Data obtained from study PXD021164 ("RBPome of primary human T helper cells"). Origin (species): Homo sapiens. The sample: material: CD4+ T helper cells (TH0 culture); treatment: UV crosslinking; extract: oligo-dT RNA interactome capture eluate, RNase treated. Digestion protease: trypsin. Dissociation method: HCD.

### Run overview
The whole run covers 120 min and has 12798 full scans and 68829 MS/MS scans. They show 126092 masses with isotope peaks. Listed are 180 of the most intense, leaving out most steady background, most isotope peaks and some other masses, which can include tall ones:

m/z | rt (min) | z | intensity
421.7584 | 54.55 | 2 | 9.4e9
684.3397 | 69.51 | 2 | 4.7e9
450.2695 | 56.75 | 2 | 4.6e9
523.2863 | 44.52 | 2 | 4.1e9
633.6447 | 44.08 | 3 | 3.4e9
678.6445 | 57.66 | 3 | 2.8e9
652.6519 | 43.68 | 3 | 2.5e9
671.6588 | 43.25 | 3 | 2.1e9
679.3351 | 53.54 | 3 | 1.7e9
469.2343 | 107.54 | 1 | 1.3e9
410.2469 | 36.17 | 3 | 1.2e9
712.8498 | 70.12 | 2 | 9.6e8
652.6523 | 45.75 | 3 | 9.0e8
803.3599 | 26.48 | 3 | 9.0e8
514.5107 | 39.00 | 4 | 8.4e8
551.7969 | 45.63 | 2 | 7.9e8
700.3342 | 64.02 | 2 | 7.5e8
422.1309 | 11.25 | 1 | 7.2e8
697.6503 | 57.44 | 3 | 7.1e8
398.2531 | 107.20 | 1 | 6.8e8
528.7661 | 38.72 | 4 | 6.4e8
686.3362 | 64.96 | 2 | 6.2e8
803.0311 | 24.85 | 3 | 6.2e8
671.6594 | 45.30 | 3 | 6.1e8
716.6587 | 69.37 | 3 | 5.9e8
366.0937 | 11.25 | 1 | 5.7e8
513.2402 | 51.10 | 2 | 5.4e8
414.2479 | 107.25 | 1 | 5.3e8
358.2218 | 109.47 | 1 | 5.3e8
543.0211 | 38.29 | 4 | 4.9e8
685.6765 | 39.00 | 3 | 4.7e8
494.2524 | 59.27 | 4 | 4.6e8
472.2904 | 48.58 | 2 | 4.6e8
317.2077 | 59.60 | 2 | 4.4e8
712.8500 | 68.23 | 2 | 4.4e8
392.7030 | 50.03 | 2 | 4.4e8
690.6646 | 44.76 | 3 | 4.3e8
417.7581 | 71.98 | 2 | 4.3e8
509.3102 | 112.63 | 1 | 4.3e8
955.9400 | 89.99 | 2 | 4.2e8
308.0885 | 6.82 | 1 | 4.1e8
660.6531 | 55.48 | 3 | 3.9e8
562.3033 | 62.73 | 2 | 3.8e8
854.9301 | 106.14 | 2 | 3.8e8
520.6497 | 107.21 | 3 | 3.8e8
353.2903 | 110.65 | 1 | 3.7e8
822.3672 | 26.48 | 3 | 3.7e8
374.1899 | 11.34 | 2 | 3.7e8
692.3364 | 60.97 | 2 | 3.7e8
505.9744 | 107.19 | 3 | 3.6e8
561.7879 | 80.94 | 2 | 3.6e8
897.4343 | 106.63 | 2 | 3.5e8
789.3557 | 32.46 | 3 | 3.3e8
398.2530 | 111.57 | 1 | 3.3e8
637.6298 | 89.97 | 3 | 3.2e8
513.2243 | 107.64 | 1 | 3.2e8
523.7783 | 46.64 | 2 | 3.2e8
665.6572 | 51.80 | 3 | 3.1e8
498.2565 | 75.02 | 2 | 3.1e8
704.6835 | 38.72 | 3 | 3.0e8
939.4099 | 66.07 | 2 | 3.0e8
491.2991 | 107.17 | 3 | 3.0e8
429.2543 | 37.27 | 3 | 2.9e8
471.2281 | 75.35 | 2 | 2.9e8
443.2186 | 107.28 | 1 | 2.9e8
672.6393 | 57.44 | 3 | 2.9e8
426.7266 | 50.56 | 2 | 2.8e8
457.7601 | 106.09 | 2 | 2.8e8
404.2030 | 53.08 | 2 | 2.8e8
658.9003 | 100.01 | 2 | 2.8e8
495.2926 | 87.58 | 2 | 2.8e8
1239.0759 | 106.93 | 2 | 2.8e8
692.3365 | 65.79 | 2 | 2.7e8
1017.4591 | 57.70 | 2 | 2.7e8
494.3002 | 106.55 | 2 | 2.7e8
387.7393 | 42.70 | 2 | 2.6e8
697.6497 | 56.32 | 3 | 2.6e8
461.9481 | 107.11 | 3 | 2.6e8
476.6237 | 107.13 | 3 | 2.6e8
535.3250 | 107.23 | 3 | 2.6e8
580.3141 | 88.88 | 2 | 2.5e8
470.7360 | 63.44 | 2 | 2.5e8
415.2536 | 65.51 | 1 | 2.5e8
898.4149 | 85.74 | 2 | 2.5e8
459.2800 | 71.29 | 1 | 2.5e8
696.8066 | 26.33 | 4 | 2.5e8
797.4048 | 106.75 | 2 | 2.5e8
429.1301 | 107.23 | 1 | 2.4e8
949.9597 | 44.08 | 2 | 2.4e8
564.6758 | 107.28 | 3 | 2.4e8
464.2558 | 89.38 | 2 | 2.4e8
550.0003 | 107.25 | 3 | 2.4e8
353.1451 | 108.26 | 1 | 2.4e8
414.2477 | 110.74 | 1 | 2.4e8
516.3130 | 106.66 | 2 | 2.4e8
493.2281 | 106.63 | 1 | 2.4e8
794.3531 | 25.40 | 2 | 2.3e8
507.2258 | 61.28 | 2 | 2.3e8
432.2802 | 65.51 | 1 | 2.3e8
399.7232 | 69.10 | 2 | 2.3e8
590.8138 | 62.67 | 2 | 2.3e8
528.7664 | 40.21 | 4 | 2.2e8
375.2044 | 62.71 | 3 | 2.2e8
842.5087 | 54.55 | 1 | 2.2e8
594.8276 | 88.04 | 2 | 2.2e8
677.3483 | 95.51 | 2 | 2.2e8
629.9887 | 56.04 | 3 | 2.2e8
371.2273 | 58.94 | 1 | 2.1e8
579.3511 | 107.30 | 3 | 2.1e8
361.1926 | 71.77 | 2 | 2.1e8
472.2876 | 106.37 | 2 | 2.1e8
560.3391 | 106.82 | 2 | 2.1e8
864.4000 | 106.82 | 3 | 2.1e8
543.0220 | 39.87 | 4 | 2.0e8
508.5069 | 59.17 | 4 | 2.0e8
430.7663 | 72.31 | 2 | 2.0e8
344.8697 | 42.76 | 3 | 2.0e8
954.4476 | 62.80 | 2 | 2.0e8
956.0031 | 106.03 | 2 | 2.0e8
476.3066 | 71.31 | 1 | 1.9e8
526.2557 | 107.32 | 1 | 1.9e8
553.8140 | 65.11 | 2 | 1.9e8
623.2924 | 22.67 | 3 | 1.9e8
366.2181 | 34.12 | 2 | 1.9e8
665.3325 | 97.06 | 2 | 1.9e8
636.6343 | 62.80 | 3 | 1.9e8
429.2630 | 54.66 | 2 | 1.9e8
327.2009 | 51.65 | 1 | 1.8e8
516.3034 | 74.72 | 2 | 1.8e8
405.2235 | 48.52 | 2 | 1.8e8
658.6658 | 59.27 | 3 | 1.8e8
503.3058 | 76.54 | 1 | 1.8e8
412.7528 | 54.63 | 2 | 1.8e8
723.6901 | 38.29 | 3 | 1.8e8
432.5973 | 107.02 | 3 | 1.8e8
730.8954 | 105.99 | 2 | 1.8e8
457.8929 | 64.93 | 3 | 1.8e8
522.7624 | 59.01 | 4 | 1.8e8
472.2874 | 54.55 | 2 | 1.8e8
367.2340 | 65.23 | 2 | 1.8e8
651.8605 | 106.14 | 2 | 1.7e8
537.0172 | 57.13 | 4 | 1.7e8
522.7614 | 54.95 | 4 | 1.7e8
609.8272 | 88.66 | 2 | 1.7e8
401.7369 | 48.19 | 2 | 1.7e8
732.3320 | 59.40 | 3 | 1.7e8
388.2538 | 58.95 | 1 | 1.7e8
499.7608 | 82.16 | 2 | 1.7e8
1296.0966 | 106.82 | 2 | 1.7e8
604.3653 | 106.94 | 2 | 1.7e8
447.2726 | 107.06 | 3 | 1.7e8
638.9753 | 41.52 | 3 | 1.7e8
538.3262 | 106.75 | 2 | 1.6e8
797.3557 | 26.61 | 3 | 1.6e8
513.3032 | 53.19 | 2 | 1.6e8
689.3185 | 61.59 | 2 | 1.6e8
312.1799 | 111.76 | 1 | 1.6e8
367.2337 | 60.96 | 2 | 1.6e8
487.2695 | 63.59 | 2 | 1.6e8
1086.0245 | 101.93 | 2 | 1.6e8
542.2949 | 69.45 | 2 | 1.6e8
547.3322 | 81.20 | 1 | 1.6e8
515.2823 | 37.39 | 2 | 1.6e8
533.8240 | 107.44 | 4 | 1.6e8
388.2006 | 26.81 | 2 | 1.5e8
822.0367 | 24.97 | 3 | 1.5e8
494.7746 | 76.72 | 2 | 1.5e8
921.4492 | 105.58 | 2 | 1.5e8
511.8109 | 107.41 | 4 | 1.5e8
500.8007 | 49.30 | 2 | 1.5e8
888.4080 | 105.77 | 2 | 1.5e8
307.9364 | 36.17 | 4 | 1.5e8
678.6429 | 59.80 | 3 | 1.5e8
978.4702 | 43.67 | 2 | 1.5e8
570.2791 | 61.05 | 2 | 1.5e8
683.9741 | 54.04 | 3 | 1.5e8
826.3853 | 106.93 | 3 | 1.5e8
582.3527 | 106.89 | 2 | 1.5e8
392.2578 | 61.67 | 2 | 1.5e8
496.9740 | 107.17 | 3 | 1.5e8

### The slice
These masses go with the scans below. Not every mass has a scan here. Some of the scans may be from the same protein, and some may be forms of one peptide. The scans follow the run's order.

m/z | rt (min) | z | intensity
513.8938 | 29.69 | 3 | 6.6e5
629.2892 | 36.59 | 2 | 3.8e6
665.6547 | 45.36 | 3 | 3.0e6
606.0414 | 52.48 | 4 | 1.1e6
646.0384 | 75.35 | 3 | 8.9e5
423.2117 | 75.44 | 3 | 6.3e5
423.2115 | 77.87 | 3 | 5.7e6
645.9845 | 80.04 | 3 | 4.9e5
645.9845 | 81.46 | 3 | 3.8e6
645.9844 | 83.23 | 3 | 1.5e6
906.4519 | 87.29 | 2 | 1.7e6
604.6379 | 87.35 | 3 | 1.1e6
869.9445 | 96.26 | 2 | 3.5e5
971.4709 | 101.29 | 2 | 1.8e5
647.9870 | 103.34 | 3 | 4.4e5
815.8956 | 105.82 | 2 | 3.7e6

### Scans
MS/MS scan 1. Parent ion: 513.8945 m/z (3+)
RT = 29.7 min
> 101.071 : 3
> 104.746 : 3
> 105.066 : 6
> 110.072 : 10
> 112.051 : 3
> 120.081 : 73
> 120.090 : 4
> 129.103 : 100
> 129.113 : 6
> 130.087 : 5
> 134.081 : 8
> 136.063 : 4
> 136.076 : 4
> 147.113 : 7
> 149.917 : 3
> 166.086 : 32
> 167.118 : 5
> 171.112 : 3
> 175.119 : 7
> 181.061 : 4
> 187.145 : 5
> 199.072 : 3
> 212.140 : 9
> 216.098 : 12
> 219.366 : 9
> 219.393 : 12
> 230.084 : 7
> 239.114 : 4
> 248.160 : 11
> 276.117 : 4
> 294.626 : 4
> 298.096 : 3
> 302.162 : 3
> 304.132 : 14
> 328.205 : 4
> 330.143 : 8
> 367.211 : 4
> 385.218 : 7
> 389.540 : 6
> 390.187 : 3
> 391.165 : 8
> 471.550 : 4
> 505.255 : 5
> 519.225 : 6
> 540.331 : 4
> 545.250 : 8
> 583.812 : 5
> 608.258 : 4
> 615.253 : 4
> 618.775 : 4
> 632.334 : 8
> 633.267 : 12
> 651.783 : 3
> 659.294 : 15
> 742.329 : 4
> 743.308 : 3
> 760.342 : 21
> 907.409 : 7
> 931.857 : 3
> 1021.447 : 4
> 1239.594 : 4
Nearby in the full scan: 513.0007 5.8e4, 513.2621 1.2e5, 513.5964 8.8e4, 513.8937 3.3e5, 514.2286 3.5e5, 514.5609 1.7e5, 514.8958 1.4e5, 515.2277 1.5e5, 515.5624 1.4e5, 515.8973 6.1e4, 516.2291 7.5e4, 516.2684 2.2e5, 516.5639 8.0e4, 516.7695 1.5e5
Peptide: (+57.02)-VM(+15.99)SQNFTNC(+57.02)HTK, probability 90%
Fragment annotation: 129.103 is a1; 120.081 is imm. F; 760.342 is y6; 659.294 is y5; 304.132 is b2; 216.098 is internal SQ; 633.267 is b5; 248.160 is y2; 110.072 is imm. H; 545.250 is y4; 330.143 is internal SQN; 391.165 is b3; 147.113 is y1; 385.218 is y3; 907.409 is y7; 519.225 is b4; 130.087 is y1-17; 1021.447 is y8; 618.775 is y10(2+); 239.114 is internal HT; 742.329 is y6-18; 367.211 is y3-18; 615.253 is b5-18; 743.308 is y6-17; 298.096 is internal C(+57.02)H; 101.071 is imm. Q

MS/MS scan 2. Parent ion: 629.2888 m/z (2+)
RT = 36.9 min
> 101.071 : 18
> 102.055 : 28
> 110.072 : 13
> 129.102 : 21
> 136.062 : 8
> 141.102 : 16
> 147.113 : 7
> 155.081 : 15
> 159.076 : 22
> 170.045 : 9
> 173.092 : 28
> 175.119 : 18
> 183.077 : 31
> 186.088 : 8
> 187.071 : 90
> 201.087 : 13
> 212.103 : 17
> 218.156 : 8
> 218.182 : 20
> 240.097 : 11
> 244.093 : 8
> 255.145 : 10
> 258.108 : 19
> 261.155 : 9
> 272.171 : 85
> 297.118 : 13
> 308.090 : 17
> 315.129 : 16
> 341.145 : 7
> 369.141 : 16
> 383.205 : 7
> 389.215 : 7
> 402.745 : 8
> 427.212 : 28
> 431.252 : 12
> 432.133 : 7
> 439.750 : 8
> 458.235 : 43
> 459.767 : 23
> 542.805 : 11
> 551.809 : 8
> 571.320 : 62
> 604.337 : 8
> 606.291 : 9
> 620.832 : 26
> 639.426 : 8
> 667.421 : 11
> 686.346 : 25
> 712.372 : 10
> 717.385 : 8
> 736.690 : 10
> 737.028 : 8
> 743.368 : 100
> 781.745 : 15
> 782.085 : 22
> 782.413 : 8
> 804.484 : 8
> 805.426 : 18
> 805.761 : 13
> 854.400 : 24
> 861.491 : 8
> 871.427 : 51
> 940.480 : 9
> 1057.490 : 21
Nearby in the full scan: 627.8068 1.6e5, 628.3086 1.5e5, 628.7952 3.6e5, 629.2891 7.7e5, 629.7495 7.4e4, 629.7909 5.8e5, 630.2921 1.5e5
Peptide: EAGEQGDIE(+57.02)PR, probability 90%
Fragment annotation: 743.368 is y6; 187.071 is internal GE; 272.171 is y2; 571.320 is y4; 871.427 is y7; 458.235 is y3; 183.077 is b2-18; 173.092 is a2; 102.055 is a1; 427.212 is y7-18(2+); 686.346 is y5; 854.400 is y7-17; 159.076 is internal GE-28; 1057.490 is y9; 258.108 is b3; 175.119 is y1; 101.071 is imm. Q; 369.141 is b4-18; 315.129 is internal GEQ; 297.118 is internal GEQ-18; 201.087 is b2; 240.097 is b3-18; 255.145 is y2-17; 186.088 is internal QG

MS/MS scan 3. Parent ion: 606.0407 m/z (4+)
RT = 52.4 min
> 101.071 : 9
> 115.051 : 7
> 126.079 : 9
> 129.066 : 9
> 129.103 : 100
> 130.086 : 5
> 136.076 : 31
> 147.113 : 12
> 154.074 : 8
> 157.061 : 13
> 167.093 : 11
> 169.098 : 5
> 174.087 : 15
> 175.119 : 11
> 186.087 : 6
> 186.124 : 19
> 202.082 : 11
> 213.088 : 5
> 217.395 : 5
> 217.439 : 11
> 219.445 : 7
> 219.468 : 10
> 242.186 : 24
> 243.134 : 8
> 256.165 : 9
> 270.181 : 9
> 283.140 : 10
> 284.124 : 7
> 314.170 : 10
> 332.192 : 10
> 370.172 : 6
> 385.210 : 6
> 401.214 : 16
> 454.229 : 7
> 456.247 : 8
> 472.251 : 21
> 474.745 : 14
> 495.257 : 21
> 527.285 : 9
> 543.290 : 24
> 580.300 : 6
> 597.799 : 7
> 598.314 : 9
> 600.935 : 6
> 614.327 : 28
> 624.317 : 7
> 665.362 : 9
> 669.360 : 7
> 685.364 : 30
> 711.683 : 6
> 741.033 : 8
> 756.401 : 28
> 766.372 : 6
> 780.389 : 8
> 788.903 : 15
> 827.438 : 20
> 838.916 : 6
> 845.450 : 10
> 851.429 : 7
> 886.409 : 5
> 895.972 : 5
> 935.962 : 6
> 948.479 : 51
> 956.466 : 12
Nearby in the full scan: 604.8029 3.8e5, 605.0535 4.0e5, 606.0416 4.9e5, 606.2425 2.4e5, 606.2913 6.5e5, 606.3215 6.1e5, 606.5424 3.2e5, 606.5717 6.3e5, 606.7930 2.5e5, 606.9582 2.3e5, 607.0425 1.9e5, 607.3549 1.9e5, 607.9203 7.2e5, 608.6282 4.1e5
Peptide: NSSYVH(+57.02)GGLDSNGKPADAVYGQK, probability 60%; or NSSYVHGGLD(+57.02)SNGKPADAVYGQK, probability 10%; or none of these, probability 30%
Fragment annotation for the first candidate: 129.103 is y1-18; 948.479 is y9; 136.076 is imm. Y; 495.257 is y4; 174.087 is a2; 474.745 is y9(2+); 147.113 is y1; 202.082 is b2; 332.192 is y3; 101.071 is imm. Q; 665.362 is y6; 780.389 is y7; 624.317 is y12(2+); 284.124 is internal PAD; 851.429 is y8; 454.229 is internal PADAV; 711.683 is y20(3+); 838.916 is y17(2+); 935.962 is y18(2+); 130.086 is y1-17

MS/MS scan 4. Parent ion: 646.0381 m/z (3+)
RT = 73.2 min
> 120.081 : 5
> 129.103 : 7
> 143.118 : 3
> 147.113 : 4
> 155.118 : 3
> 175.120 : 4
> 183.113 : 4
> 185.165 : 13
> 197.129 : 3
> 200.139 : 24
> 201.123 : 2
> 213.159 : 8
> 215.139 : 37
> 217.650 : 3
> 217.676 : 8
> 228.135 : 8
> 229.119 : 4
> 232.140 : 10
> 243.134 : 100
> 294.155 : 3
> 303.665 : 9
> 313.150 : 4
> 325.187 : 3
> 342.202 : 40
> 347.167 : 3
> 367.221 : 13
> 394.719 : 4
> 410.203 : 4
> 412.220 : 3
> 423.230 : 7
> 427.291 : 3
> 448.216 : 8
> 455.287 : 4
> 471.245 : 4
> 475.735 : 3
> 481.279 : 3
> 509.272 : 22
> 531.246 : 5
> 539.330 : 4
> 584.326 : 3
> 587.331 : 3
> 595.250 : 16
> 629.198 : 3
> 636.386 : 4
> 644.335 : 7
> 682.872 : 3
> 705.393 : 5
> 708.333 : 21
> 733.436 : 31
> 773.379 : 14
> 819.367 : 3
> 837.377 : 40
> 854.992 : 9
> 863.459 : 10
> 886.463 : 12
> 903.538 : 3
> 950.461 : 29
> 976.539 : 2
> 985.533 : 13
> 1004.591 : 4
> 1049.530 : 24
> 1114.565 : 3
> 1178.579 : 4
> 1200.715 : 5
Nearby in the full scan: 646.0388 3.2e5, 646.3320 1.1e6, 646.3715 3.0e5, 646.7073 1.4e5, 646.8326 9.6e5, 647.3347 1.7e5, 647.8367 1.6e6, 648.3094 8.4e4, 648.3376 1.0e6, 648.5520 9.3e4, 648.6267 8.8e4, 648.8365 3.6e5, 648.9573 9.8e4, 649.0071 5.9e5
Peptide: NLPPSGAVPVTGIPPH(+57.02)VVK, probability 70%; or none of these, probability 30%
Fragment annotation: 733.436 is y6; 200.139 is a2; 509.272 is b5; 367.221 is y6(2+); 854.992 is y17(2+); 228.135 is b2; 129.103 is y1-18; 1200.715 is y11; 539.330 is y4; 1004.591 is y9; 636.386 is y5; 147.113 is y1; 325.187 is b3; 481.279 is a5; 903.538 is y8

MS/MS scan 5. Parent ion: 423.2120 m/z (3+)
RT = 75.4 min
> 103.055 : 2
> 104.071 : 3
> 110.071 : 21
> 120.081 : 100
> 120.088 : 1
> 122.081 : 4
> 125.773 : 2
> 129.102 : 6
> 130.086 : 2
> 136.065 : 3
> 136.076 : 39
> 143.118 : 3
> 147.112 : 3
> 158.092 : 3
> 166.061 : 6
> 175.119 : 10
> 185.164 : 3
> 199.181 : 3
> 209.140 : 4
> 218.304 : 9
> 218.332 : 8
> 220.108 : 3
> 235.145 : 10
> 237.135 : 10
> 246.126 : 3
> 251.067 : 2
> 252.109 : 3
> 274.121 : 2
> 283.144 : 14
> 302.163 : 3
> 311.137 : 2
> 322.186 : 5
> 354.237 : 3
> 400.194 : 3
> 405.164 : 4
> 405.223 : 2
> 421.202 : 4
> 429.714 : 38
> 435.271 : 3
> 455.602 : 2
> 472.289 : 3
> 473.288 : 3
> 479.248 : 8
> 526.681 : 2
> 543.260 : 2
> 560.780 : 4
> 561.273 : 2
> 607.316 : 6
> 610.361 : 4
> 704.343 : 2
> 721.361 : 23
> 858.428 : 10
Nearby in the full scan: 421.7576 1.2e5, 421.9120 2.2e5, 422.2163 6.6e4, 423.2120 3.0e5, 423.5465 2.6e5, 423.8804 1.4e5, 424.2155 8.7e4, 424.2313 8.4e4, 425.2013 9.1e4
Peptide: FYVHND(+57.02)IFR, probability 90%
Fragment annotation: 120.081 is imm. F; 136.076 is imm. Y; 429.714 is y6(2+); 721.361 is y5; 110.071 is imm. H; 283.144 is a2; 175.119 is y1; 237.135 is internal VH; 858.428 is y6; 479.248 is y7(2+); 607.316 is y4; 322.186 is y2; 560.780 is y8(2+); 209.140 is internal VH-28; 421.202 is y6-17(2+); 400.194 is internal YVH; 158.092 is y1-17; 252.109 is internal HN; 435.271 is y3; 311.137 is b2

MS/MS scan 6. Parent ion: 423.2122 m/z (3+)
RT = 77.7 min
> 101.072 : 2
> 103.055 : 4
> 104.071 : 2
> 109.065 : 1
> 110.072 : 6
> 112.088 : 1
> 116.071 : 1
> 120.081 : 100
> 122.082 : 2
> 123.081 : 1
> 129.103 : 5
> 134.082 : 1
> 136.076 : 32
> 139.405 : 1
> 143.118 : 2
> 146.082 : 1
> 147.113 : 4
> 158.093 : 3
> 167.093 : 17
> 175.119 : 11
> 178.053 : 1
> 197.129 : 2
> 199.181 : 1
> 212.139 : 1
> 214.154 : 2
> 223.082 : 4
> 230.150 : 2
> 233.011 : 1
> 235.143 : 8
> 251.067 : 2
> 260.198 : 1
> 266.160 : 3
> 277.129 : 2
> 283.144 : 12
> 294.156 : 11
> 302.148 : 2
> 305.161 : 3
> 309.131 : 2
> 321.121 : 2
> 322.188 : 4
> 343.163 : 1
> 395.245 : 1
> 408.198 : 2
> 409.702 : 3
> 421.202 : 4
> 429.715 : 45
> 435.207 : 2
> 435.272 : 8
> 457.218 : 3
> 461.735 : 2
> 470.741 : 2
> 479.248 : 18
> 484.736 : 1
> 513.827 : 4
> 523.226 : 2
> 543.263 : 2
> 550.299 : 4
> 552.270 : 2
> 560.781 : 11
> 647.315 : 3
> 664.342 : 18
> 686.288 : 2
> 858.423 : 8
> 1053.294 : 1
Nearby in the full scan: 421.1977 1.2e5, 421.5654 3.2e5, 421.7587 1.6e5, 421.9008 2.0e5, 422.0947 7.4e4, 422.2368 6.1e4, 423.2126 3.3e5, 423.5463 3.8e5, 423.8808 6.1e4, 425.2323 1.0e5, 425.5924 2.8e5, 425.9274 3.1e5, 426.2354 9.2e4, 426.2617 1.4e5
The same precursor as scan 5, but 2 min later. A modification may sit on another residue here, which would move the fragments between the two sites. Recurring here: scan 5's y1, y2, y3, y6, y6(2+), y7(2+) and y8(2+).
Peptide: FYVH(+57.02)NDIFR, probability 90%
Fragment annotation: 120.081 is imm. F; 429.715 is y6(2+); 136.076 is imm. Y; 664.342 is y5; 479.248 is y7(2+); 283.144 is a2; 175.119 is y1; 294.156 is internal VH(+57.02); 560.781 is y8(2+); 858.423 is y6; 435.272 is y3; 110.072 is imm. H; 550.299 is y4; 421.202 is y6-17(2+); 322.188 is y2; 647.315 is y5-17; 158.093 is y1-17; 457.218 is internal YVH(+57.02); 305.161 is y2-17; 266.160 is internal VH(+57.02)-28; 523.226 is internal VH(+57.02)ND; 470.741 is y7-17(2+); 408.198 is internal VH(+57.02)N; 552.270 is y8-17(2+); 309.131 is internal H(+57.02)N; 343.163 is internal NDI; 112.088 is imm. R-17

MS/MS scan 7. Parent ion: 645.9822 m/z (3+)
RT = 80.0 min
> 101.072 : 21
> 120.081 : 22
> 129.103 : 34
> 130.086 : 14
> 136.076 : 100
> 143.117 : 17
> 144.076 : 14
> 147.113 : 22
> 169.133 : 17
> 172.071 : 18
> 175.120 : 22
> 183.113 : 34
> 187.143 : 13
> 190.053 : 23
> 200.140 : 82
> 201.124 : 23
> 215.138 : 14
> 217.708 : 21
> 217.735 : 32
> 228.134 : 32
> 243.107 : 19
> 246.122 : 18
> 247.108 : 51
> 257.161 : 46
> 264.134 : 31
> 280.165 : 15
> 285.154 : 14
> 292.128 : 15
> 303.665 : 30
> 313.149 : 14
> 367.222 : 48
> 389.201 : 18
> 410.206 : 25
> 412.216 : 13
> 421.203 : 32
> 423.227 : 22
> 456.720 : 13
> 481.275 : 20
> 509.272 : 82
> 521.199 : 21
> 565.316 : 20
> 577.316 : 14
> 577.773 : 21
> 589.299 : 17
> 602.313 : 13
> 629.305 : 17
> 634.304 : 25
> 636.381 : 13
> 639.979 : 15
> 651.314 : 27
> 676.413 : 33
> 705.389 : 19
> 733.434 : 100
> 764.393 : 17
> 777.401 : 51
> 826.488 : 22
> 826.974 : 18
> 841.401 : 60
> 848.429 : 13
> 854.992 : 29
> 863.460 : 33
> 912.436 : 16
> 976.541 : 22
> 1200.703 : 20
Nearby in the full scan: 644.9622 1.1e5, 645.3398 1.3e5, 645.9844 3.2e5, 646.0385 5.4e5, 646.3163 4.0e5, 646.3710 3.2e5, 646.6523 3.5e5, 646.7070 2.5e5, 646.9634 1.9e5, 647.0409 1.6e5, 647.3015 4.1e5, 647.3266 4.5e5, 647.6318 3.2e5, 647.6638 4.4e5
Peptide: QYYTLLNQAPDM(+15.99)LH(+57.02)R, probability 25%; or QYYTLLNQAPD(+57.02)M(+15.99)LHR, probability 10%; or none of these, probability 65%
Fragment annotation for the first candidate: 136.076 is imm. Y; 841.401 is y6; 777.401 is y6-64; 421.203 is y6(2+); 264.134 is a2; 651.314 is b5-18; 634.304 is y10(2+); 175.120 is y1; 101.072 is a1; 577.773 is y9(2+); 389.201 is y6-64(2+); 764.393 is b6-18; 912.436 is y7; 292.128 is b2; 639.979 is p-18(3+); 602.313 is y10-64(2+); 456.720 is y7(2+)

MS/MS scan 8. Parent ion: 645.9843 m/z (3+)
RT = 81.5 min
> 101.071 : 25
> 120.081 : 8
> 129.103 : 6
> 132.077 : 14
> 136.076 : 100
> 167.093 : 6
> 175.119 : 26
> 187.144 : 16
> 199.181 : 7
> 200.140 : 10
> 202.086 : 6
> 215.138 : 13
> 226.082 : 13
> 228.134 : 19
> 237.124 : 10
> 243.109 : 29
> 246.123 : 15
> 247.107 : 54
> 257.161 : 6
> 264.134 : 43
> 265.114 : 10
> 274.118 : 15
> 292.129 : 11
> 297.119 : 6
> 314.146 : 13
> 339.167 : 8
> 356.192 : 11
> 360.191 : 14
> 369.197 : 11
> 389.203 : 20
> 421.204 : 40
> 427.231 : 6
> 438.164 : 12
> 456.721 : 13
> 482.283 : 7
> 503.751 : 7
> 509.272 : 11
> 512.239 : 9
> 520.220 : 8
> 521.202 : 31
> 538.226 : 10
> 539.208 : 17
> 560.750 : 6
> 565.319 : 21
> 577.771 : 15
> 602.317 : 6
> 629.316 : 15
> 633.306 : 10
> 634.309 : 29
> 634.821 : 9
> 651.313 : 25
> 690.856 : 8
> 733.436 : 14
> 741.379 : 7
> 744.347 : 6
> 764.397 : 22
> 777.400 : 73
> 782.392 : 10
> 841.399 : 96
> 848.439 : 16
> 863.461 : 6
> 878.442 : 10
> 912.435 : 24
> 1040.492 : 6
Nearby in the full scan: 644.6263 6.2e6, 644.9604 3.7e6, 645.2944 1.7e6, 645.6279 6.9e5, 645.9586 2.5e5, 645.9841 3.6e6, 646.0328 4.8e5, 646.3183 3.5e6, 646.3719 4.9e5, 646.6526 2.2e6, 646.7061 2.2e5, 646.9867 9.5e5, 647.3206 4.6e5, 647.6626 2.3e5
Peptide: QYYTLLNQAPDM(+15.99)LH(+57.02)R, probability 90%
Fragment annotation: 136.076 is imm. Y; 841.399 is y6; 777.400 is y6-64; 264.134 is a2; 421.204 is y6(2+); 243.109 is internal NQ; 634.309 is y10(2+); 175.119 is y1; 101.071 is a1; 651.313 is b5-18; 912.435 is y7; 764.397 is b6-18; 565.319 is y4-64; 389.203 is y6-64(2+); 228.134 is internal LN; 539.208 is b4-17; 848.439 is y7-64; 187.144 is internal TL-28; 629.316 is y4; 274.118 is b2-18; 577.771 is y9(2+); 456.721 is y7(2+); 314.146 is internal NQA; 215.138 is internal TL; 438.164 is b3-17; 369.197 is y2; 292.129 is b2; 356.192 is internal LNQ; 200.140 is internal LN-28; 878.442 is b7-18; 538.226 is b4-18; 512.239 is y8-17(2+); 690.856 is y11(2+); 482.283 is y3; 741.379 is y12(2+); 602.317 is y10-64(2+); 427.231 is internal LNQA; 744.347 is y5; 1040.492 is y8

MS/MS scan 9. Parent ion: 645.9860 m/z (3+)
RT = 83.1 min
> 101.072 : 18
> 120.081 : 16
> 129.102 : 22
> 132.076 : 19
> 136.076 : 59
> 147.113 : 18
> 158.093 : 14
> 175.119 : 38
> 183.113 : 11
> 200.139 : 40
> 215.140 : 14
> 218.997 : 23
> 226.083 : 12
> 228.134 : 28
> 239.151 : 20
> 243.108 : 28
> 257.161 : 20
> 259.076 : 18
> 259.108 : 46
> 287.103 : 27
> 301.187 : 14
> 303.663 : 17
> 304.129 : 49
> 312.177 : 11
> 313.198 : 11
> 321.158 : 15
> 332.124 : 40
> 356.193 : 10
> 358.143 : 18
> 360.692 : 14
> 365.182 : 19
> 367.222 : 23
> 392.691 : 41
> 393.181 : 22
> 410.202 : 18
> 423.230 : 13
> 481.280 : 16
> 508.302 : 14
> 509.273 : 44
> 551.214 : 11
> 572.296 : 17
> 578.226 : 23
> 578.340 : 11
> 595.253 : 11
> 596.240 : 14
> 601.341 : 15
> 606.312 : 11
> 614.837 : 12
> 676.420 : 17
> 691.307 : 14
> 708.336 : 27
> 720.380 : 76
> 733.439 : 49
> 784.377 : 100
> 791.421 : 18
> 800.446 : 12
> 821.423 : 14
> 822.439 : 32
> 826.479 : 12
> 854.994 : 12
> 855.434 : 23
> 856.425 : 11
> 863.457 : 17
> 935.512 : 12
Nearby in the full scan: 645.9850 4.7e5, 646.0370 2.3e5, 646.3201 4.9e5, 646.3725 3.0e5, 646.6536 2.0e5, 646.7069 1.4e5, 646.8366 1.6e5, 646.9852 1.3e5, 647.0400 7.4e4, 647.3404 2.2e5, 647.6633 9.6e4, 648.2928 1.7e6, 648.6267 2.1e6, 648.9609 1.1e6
Peptide: (+57.02)-QYYTLLNQAPDM(+15.99)LHR, probability 30%; or none of these, probability 70%
Fragment annotation: 784.377 is y6; 720.380 is y6-64; 136.076 is imm. Y; 392.691 is y6(2+); 332.124 is b2-17; 175.119 is y1; 708.336 is b5-18; 101.072 is imm. Q; 572.296 is y4; 321.158 is a2; 508.302 is y4-64; 360.692 is y6-64(2+); 596.240 is b4-17; 821.423 is b6-18; 158.093 is a1; 595.253 is b4-18; 312.177 is y2; 356.193 is internal LNQ

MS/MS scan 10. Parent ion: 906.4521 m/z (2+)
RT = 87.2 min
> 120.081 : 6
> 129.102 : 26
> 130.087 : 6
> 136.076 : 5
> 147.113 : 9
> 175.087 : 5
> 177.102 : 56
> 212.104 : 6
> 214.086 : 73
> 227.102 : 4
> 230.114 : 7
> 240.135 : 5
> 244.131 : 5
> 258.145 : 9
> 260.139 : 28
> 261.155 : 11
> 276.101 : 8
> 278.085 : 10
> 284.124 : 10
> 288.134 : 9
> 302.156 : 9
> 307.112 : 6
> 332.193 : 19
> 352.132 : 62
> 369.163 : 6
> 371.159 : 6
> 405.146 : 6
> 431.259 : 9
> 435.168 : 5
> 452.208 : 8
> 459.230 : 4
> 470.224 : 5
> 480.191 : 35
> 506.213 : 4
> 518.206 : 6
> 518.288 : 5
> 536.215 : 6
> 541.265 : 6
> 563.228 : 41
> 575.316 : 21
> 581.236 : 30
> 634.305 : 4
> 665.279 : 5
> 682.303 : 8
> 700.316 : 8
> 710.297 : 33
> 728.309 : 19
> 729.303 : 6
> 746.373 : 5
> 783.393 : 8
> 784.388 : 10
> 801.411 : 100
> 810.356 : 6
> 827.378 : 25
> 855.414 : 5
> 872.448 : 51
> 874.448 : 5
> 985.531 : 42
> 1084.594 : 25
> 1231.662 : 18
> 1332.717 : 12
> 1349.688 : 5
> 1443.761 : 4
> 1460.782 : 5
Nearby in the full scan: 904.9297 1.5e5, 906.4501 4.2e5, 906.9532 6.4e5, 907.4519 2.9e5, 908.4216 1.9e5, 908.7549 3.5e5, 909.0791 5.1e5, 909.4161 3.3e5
Peptide: (+57.02)-FM(+15.99)QTFVLAPEGSVANK, probability 90%
Fragment annotation: 801.411 is y8; 352.132 is b2; 177.102 is a1; 872.448 is y9; 985.531 is y10; 563.228 is b4-18; 480.191 is b3; 710.297 is b5-18; 581.236 is b4; 129.102 is y1-18; 827.378 is b6; 1084.594 is y11; 575.316 is y6; 332.193 is y3; 728.309 is b5; 1231.662 is y12; 1332.717 is y13; 261.155 is y2; 784.388 is y8-17; 284.124 is internal PEG; 431.259 is y4; 288.134 is b2-64; 147.113 is y1; 258.145 is internal SVA; 783.393 is y8-18; 700.316 is a5; 276.101 is internal M(+15.99)Q; 230.114 is internal QT; 120.081 is imm. F; 810.356 is b6-17; 541.265 is internal PEGSVA; 371.159 is internal PEGS; 130.087 is y1-17; 212.104 is internal QT-18; 1460.782 is y14; 518.288 is y5; 855.414 is y9-17; 240.135 is internal SVA-18; 244.131 is y2-17; 470.224 is internal PEGSV; 1443.761 is y14-17; 227.102 is internal PE

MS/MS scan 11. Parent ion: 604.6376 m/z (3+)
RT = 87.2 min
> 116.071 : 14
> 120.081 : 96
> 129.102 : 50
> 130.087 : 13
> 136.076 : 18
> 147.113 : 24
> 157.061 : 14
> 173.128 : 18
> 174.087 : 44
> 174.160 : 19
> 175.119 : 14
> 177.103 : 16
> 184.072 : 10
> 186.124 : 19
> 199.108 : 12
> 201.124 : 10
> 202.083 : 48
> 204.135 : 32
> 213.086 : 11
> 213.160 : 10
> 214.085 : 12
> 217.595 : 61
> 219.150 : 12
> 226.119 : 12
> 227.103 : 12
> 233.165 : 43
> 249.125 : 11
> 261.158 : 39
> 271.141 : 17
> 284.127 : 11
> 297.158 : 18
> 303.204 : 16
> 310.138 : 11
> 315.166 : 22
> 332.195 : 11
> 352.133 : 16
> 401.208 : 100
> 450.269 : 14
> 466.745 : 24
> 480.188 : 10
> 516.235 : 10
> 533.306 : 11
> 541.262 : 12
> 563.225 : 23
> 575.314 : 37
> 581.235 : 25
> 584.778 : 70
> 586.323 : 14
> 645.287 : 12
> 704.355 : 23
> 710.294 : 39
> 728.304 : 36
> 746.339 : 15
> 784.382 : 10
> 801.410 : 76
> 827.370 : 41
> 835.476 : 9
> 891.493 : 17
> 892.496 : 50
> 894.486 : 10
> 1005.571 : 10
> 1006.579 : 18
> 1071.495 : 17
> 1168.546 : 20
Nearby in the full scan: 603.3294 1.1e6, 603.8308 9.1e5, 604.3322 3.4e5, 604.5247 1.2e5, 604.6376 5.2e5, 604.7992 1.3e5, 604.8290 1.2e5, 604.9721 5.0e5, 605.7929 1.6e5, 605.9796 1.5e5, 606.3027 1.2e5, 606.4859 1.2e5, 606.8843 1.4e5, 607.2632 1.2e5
Same neutral mass as scan 10, at another charge and at about the same time. Shared peaks include that scan's b4, b5, b6, y1, y2, y3, y6 and y8.
Peptide: (+57.02)-FM(+15.99)QTFVLAPEGSVANK, probability 90%
Fragment annotation: 401.208 is y8(2+); 120.081 is imm. F; 801.410 is y8; 129.102 is y1-18; 827.370 is b6; 710.294 is b5-18; 261.158 is y2; 575.314 is y6; 728.304 is b5; 581.235 is b4; 147.113 is y1; 563.225 is b4-18; 704.355 is y7; 315.166 is y3-17; 352.133 is b2; 177.103 is a1; 130.087 is y1-17; 199.108 is internal PE-28; 541.262 is internal PEGSVA; 227.103 is internal PE; 249.125 is internal TF; 332.195 is y3; 480.188 is b3; 213.160 is internal VL; 784.382 is y8-17

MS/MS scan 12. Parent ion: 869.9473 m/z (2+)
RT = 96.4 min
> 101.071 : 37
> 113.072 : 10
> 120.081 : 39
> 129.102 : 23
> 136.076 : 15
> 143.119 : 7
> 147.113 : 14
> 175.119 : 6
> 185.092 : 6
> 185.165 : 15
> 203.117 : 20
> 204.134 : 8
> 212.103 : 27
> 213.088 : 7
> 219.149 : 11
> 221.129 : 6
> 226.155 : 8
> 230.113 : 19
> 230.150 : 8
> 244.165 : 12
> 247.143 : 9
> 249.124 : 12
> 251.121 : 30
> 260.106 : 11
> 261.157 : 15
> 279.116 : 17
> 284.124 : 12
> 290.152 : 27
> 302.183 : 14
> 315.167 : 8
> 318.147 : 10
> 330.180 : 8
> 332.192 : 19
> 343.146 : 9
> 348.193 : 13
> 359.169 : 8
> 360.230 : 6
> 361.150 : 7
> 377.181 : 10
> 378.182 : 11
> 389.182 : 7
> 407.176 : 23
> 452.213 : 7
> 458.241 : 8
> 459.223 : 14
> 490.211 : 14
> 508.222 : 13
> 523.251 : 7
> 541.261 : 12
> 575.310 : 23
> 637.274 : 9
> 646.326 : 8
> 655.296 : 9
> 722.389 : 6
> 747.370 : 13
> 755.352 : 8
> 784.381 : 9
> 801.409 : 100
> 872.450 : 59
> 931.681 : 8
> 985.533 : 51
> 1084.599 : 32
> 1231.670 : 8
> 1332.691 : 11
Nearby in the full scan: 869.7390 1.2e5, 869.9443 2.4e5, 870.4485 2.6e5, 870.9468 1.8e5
Against scan 10, this peptide measures about 73.01 Da lighter. Recurring here: that scan's y2, y3, y6, y8, y9, y10, y11 and y12. Moved by the same mass: scan 10's b2 to 279.116, b3 to 407.176, b4 to 508.222, b5 to 655.296.
Peptide: FMQTFVLAPEGSVANK, probability 99%
Fragment annotation: 801.409 is y8; 872.450 is y9; 985.533 is y10; 120.081 is imm. F; 101.071 is imm. Q; 1084.599 is y11; 251.121 is a2; 212.103 is internal QT-18; 407.176 is b3; 575.310 is y6; 129.102 is y1-18; 230.113 is internal QT; 332.192 is y3; 279.116 is b2; 261.157 is y2; 490.211 is b4-18; 147.113 is y1; 508.222 is b4; 348.193 is internal TFV; 249.124 is internal TF; 541.261 is internal PEGSVA; 284.124 is internal PEG; 260.106 is internal MQ; 219.149 is internal FV-28; 377.181 is internal QTF; 784.381 is y8-17; 247.143 is internal FV; 655.296 is b5; 637.274 is b5-18; 359.169 is internal QTF-18; 1231.670 is y12; 330.180 is internal TFV-18; 315.167 is y3-17; 722.389 is y14-17(2+); 360.230 is internal FVL; 221.129 is internal TF-28

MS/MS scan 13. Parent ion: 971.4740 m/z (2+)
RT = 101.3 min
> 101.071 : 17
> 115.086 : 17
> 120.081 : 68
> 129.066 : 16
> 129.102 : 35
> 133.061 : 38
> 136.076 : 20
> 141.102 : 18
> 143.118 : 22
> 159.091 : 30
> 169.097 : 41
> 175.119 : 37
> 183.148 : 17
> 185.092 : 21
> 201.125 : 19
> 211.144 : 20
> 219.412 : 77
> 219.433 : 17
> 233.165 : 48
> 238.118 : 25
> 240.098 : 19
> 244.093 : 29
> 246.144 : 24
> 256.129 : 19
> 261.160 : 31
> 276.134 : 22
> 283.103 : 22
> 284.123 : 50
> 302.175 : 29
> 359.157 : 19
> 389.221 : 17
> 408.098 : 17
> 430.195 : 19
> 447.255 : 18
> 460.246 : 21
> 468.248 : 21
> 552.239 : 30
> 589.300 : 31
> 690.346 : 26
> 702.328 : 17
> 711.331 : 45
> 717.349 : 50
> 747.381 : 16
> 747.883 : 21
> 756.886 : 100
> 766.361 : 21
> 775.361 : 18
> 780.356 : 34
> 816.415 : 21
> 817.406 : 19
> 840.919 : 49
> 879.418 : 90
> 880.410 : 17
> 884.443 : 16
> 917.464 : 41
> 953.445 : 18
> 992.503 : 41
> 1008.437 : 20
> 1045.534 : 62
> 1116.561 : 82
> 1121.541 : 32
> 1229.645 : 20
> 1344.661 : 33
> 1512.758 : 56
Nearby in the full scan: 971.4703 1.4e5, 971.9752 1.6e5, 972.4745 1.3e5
Peptide: SSSPAPADIAQTVQED(+57.02)LR, probability 65%; or SSSPAPADIAQTVQE(+57.02)DLR, probability 10%; or none of these, probability 25%
Fragment annotation for the first candidate: 756.886 is y13(2+); 879.418 is b10-18; 1116.561 is y9; 1045.534 is y8; 1512.758 is y13; 284.123 is internal PAD; 717.349 is y5; 840.919 is y15(2+); 917.464 is y7; 175.119 is y1; 1344.661 is y11; 589.300 is y4; 244.093 is b3-18; 238.118 is internal SPA-18; 816.415 is y6; 747.883 is y13-18(2+); 460.246 is y3; 1229.645 is y10; 430.195 is b5; 359.157 is b4; 256.129 is internal SPA; 101.071 is imm. Q; 884.443 is y16(2+)

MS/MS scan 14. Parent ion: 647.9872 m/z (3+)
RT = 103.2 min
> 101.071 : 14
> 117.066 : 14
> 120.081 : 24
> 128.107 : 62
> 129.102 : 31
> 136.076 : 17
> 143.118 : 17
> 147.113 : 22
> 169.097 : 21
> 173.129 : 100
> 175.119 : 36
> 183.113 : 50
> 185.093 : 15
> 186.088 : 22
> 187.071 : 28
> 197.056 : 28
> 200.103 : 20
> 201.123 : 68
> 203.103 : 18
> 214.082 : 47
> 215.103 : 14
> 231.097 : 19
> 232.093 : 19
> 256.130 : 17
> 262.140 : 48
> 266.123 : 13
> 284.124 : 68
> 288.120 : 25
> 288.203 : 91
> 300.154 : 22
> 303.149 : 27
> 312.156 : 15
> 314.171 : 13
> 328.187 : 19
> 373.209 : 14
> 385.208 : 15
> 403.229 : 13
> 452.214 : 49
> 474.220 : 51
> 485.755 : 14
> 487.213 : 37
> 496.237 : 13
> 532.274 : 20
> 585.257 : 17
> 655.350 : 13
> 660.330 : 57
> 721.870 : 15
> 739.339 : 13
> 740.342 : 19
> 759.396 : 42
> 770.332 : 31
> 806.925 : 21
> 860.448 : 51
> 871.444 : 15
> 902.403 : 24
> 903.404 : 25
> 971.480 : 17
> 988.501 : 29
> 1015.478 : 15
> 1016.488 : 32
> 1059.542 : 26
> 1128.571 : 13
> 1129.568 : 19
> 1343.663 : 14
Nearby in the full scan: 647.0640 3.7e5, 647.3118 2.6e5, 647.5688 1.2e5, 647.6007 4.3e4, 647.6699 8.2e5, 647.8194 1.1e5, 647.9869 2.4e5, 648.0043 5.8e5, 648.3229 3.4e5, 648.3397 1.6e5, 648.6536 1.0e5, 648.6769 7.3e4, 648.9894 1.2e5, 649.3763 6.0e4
Peptide: (+57.02)-SSSPAPADIAQTVQEDLR, probability 75%; or none of these, probability 25%
Fragment annotation: 288.203 is y2; 284.124 is internal PAD; 660.330 is y5; 860.448 is y7; 452.214 is internal PAPAD; 214.082 is b2-18; 759.396 is y6; 487.213 is b5; 175.119 is y1; 770.332 is b8; 988.501 is y8; 1059.542 is y9; 300.154 is internal ADI; 532.274 is y4; 232.093 is b2; 971.480 is y8-17; 256.130 is internal SPA; 117.066 is a1; 485.755 is y8-18(2+); 101.071 is imm. Q; 403.229 is y3

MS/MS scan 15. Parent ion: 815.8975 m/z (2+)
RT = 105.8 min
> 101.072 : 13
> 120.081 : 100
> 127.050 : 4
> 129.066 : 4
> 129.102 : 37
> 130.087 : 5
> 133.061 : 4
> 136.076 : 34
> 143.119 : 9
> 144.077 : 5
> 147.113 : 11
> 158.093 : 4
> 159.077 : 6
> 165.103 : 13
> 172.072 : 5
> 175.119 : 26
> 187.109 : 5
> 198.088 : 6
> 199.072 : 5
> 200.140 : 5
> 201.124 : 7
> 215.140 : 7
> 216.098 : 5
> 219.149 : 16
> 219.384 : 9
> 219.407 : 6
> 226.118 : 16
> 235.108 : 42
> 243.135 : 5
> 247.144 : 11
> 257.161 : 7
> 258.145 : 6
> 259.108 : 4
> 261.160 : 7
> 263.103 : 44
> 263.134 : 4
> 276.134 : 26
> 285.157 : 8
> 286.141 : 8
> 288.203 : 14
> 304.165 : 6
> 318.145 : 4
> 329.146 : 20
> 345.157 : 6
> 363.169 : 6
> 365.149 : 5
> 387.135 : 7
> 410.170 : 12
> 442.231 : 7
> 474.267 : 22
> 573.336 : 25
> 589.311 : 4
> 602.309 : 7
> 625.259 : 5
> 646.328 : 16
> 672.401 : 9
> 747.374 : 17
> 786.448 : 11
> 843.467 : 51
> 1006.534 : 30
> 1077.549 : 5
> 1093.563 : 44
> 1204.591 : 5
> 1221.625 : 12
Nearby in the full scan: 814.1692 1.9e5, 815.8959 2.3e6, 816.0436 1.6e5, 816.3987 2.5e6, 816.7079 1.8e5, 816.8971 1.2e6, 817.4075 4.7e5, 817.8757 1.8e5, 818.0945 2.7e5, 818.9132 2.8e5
Peptide: DFFQSYGNVVE(+57.02)LR, probability 90%
Fragment annotation: 120.081 is imm. F; 843.467 is y7; 263.103 is b2; 1093.563 is y9; 235.108 is a2; 136.076 is imm. Y; 1006.534 is y8; 175.119 is y1; 276.134 is internal FQ; 573.336 is y4; 474.267 is y3; 288.203 is y2; 101.072 is imm. Q; 1221.625 is y10; 410.170 is b3; 786.448 is y6; 672.401 is y5; 286.141 is internal VE(+57.02); 602.309 is y10-18(2+); 363.169 is internal FQS; 198.088 is internal QS-18; 345.157 is internal FQS-18; 258.145 is internal VE(+57.02)-28; 1204.591 is y10-17; 625.259 is b5; 172.072 is internal GN; 216.098 is internal QS; 144.077 is internal GN-28; 158.093 is y1-17

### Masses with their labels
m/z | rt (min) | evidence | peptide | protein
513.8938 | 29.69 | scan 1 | (+57.02)-VM(+15.99)SQNFTNC(+57.02)HTK | G3BP1
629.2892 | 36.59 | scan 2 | EAGEQGDIE(+57.02)PR | G3BP1
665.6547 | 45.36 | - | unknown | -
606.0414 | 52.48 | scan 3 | NSSYVH(+57.02)GGLDSNGKPADAVYGQK (uncertain) | G3BP1, if the peptide is right
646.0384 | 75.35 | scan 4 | NLPPSGAVPVTGIPPH(+57.02)VVK (uncertain) | G3BP1, if the peptide is right
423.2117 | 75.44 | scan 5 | FYVHND(+57.02)IFR | G3BP1
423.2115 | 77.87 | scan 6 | FYVH(+57.02)NDIFR | G3BP1
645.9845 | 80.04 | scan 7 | QYYTLLNQAPDM(+15.99)LH(+57.02)R (only a guess) | G3BP1, if the peptide is right
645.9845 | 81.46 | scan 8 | QYYTLLNQAPDM(+15.99)LH(+57.02)R | G3BP1
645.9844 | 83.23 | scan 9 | (+57.02)-QYYTLLNQAPDM(+15.99)LHR (only a guess) | G3BP1, if the peptide is right
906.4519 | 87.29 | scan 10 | (+57.02)-FM(+15.99)QTFVLAPEGSVANK | G3BP1
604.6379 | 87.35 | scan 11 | (+57.02)-FM(+15.99)QTFVLAPEGSVANK | G3BP1
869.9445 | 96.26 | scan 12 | FMQTFVLAPEGSVANK | G3BP1
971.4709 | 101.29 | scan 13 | SSSPAPADIAQTVQED(+57.02)LR (uncertain) | G3BP1, if the peptide is right
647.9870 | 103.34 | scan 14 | (+57.02)-SSSPAPADIAQTVQEDLR (uncertain) | G3BP1, if the peptide is right
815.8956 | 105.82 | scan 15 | DFFQSYGNVVE(+57.02)LR | G3BP1

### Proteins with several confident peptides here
- Scans 1, 2, 5, 6, 8, 10, 11, 12 and 15: 6 peptides of Ras GTPase-activating protein-binding protein 1 (G3BP1, Q13283). These scans cover residues 18-32, 65-76, 108-132, 321-331 and 358-370 of its 466 residues. Scans 3, 4, 7, 9, 13 and 14 may belong here too.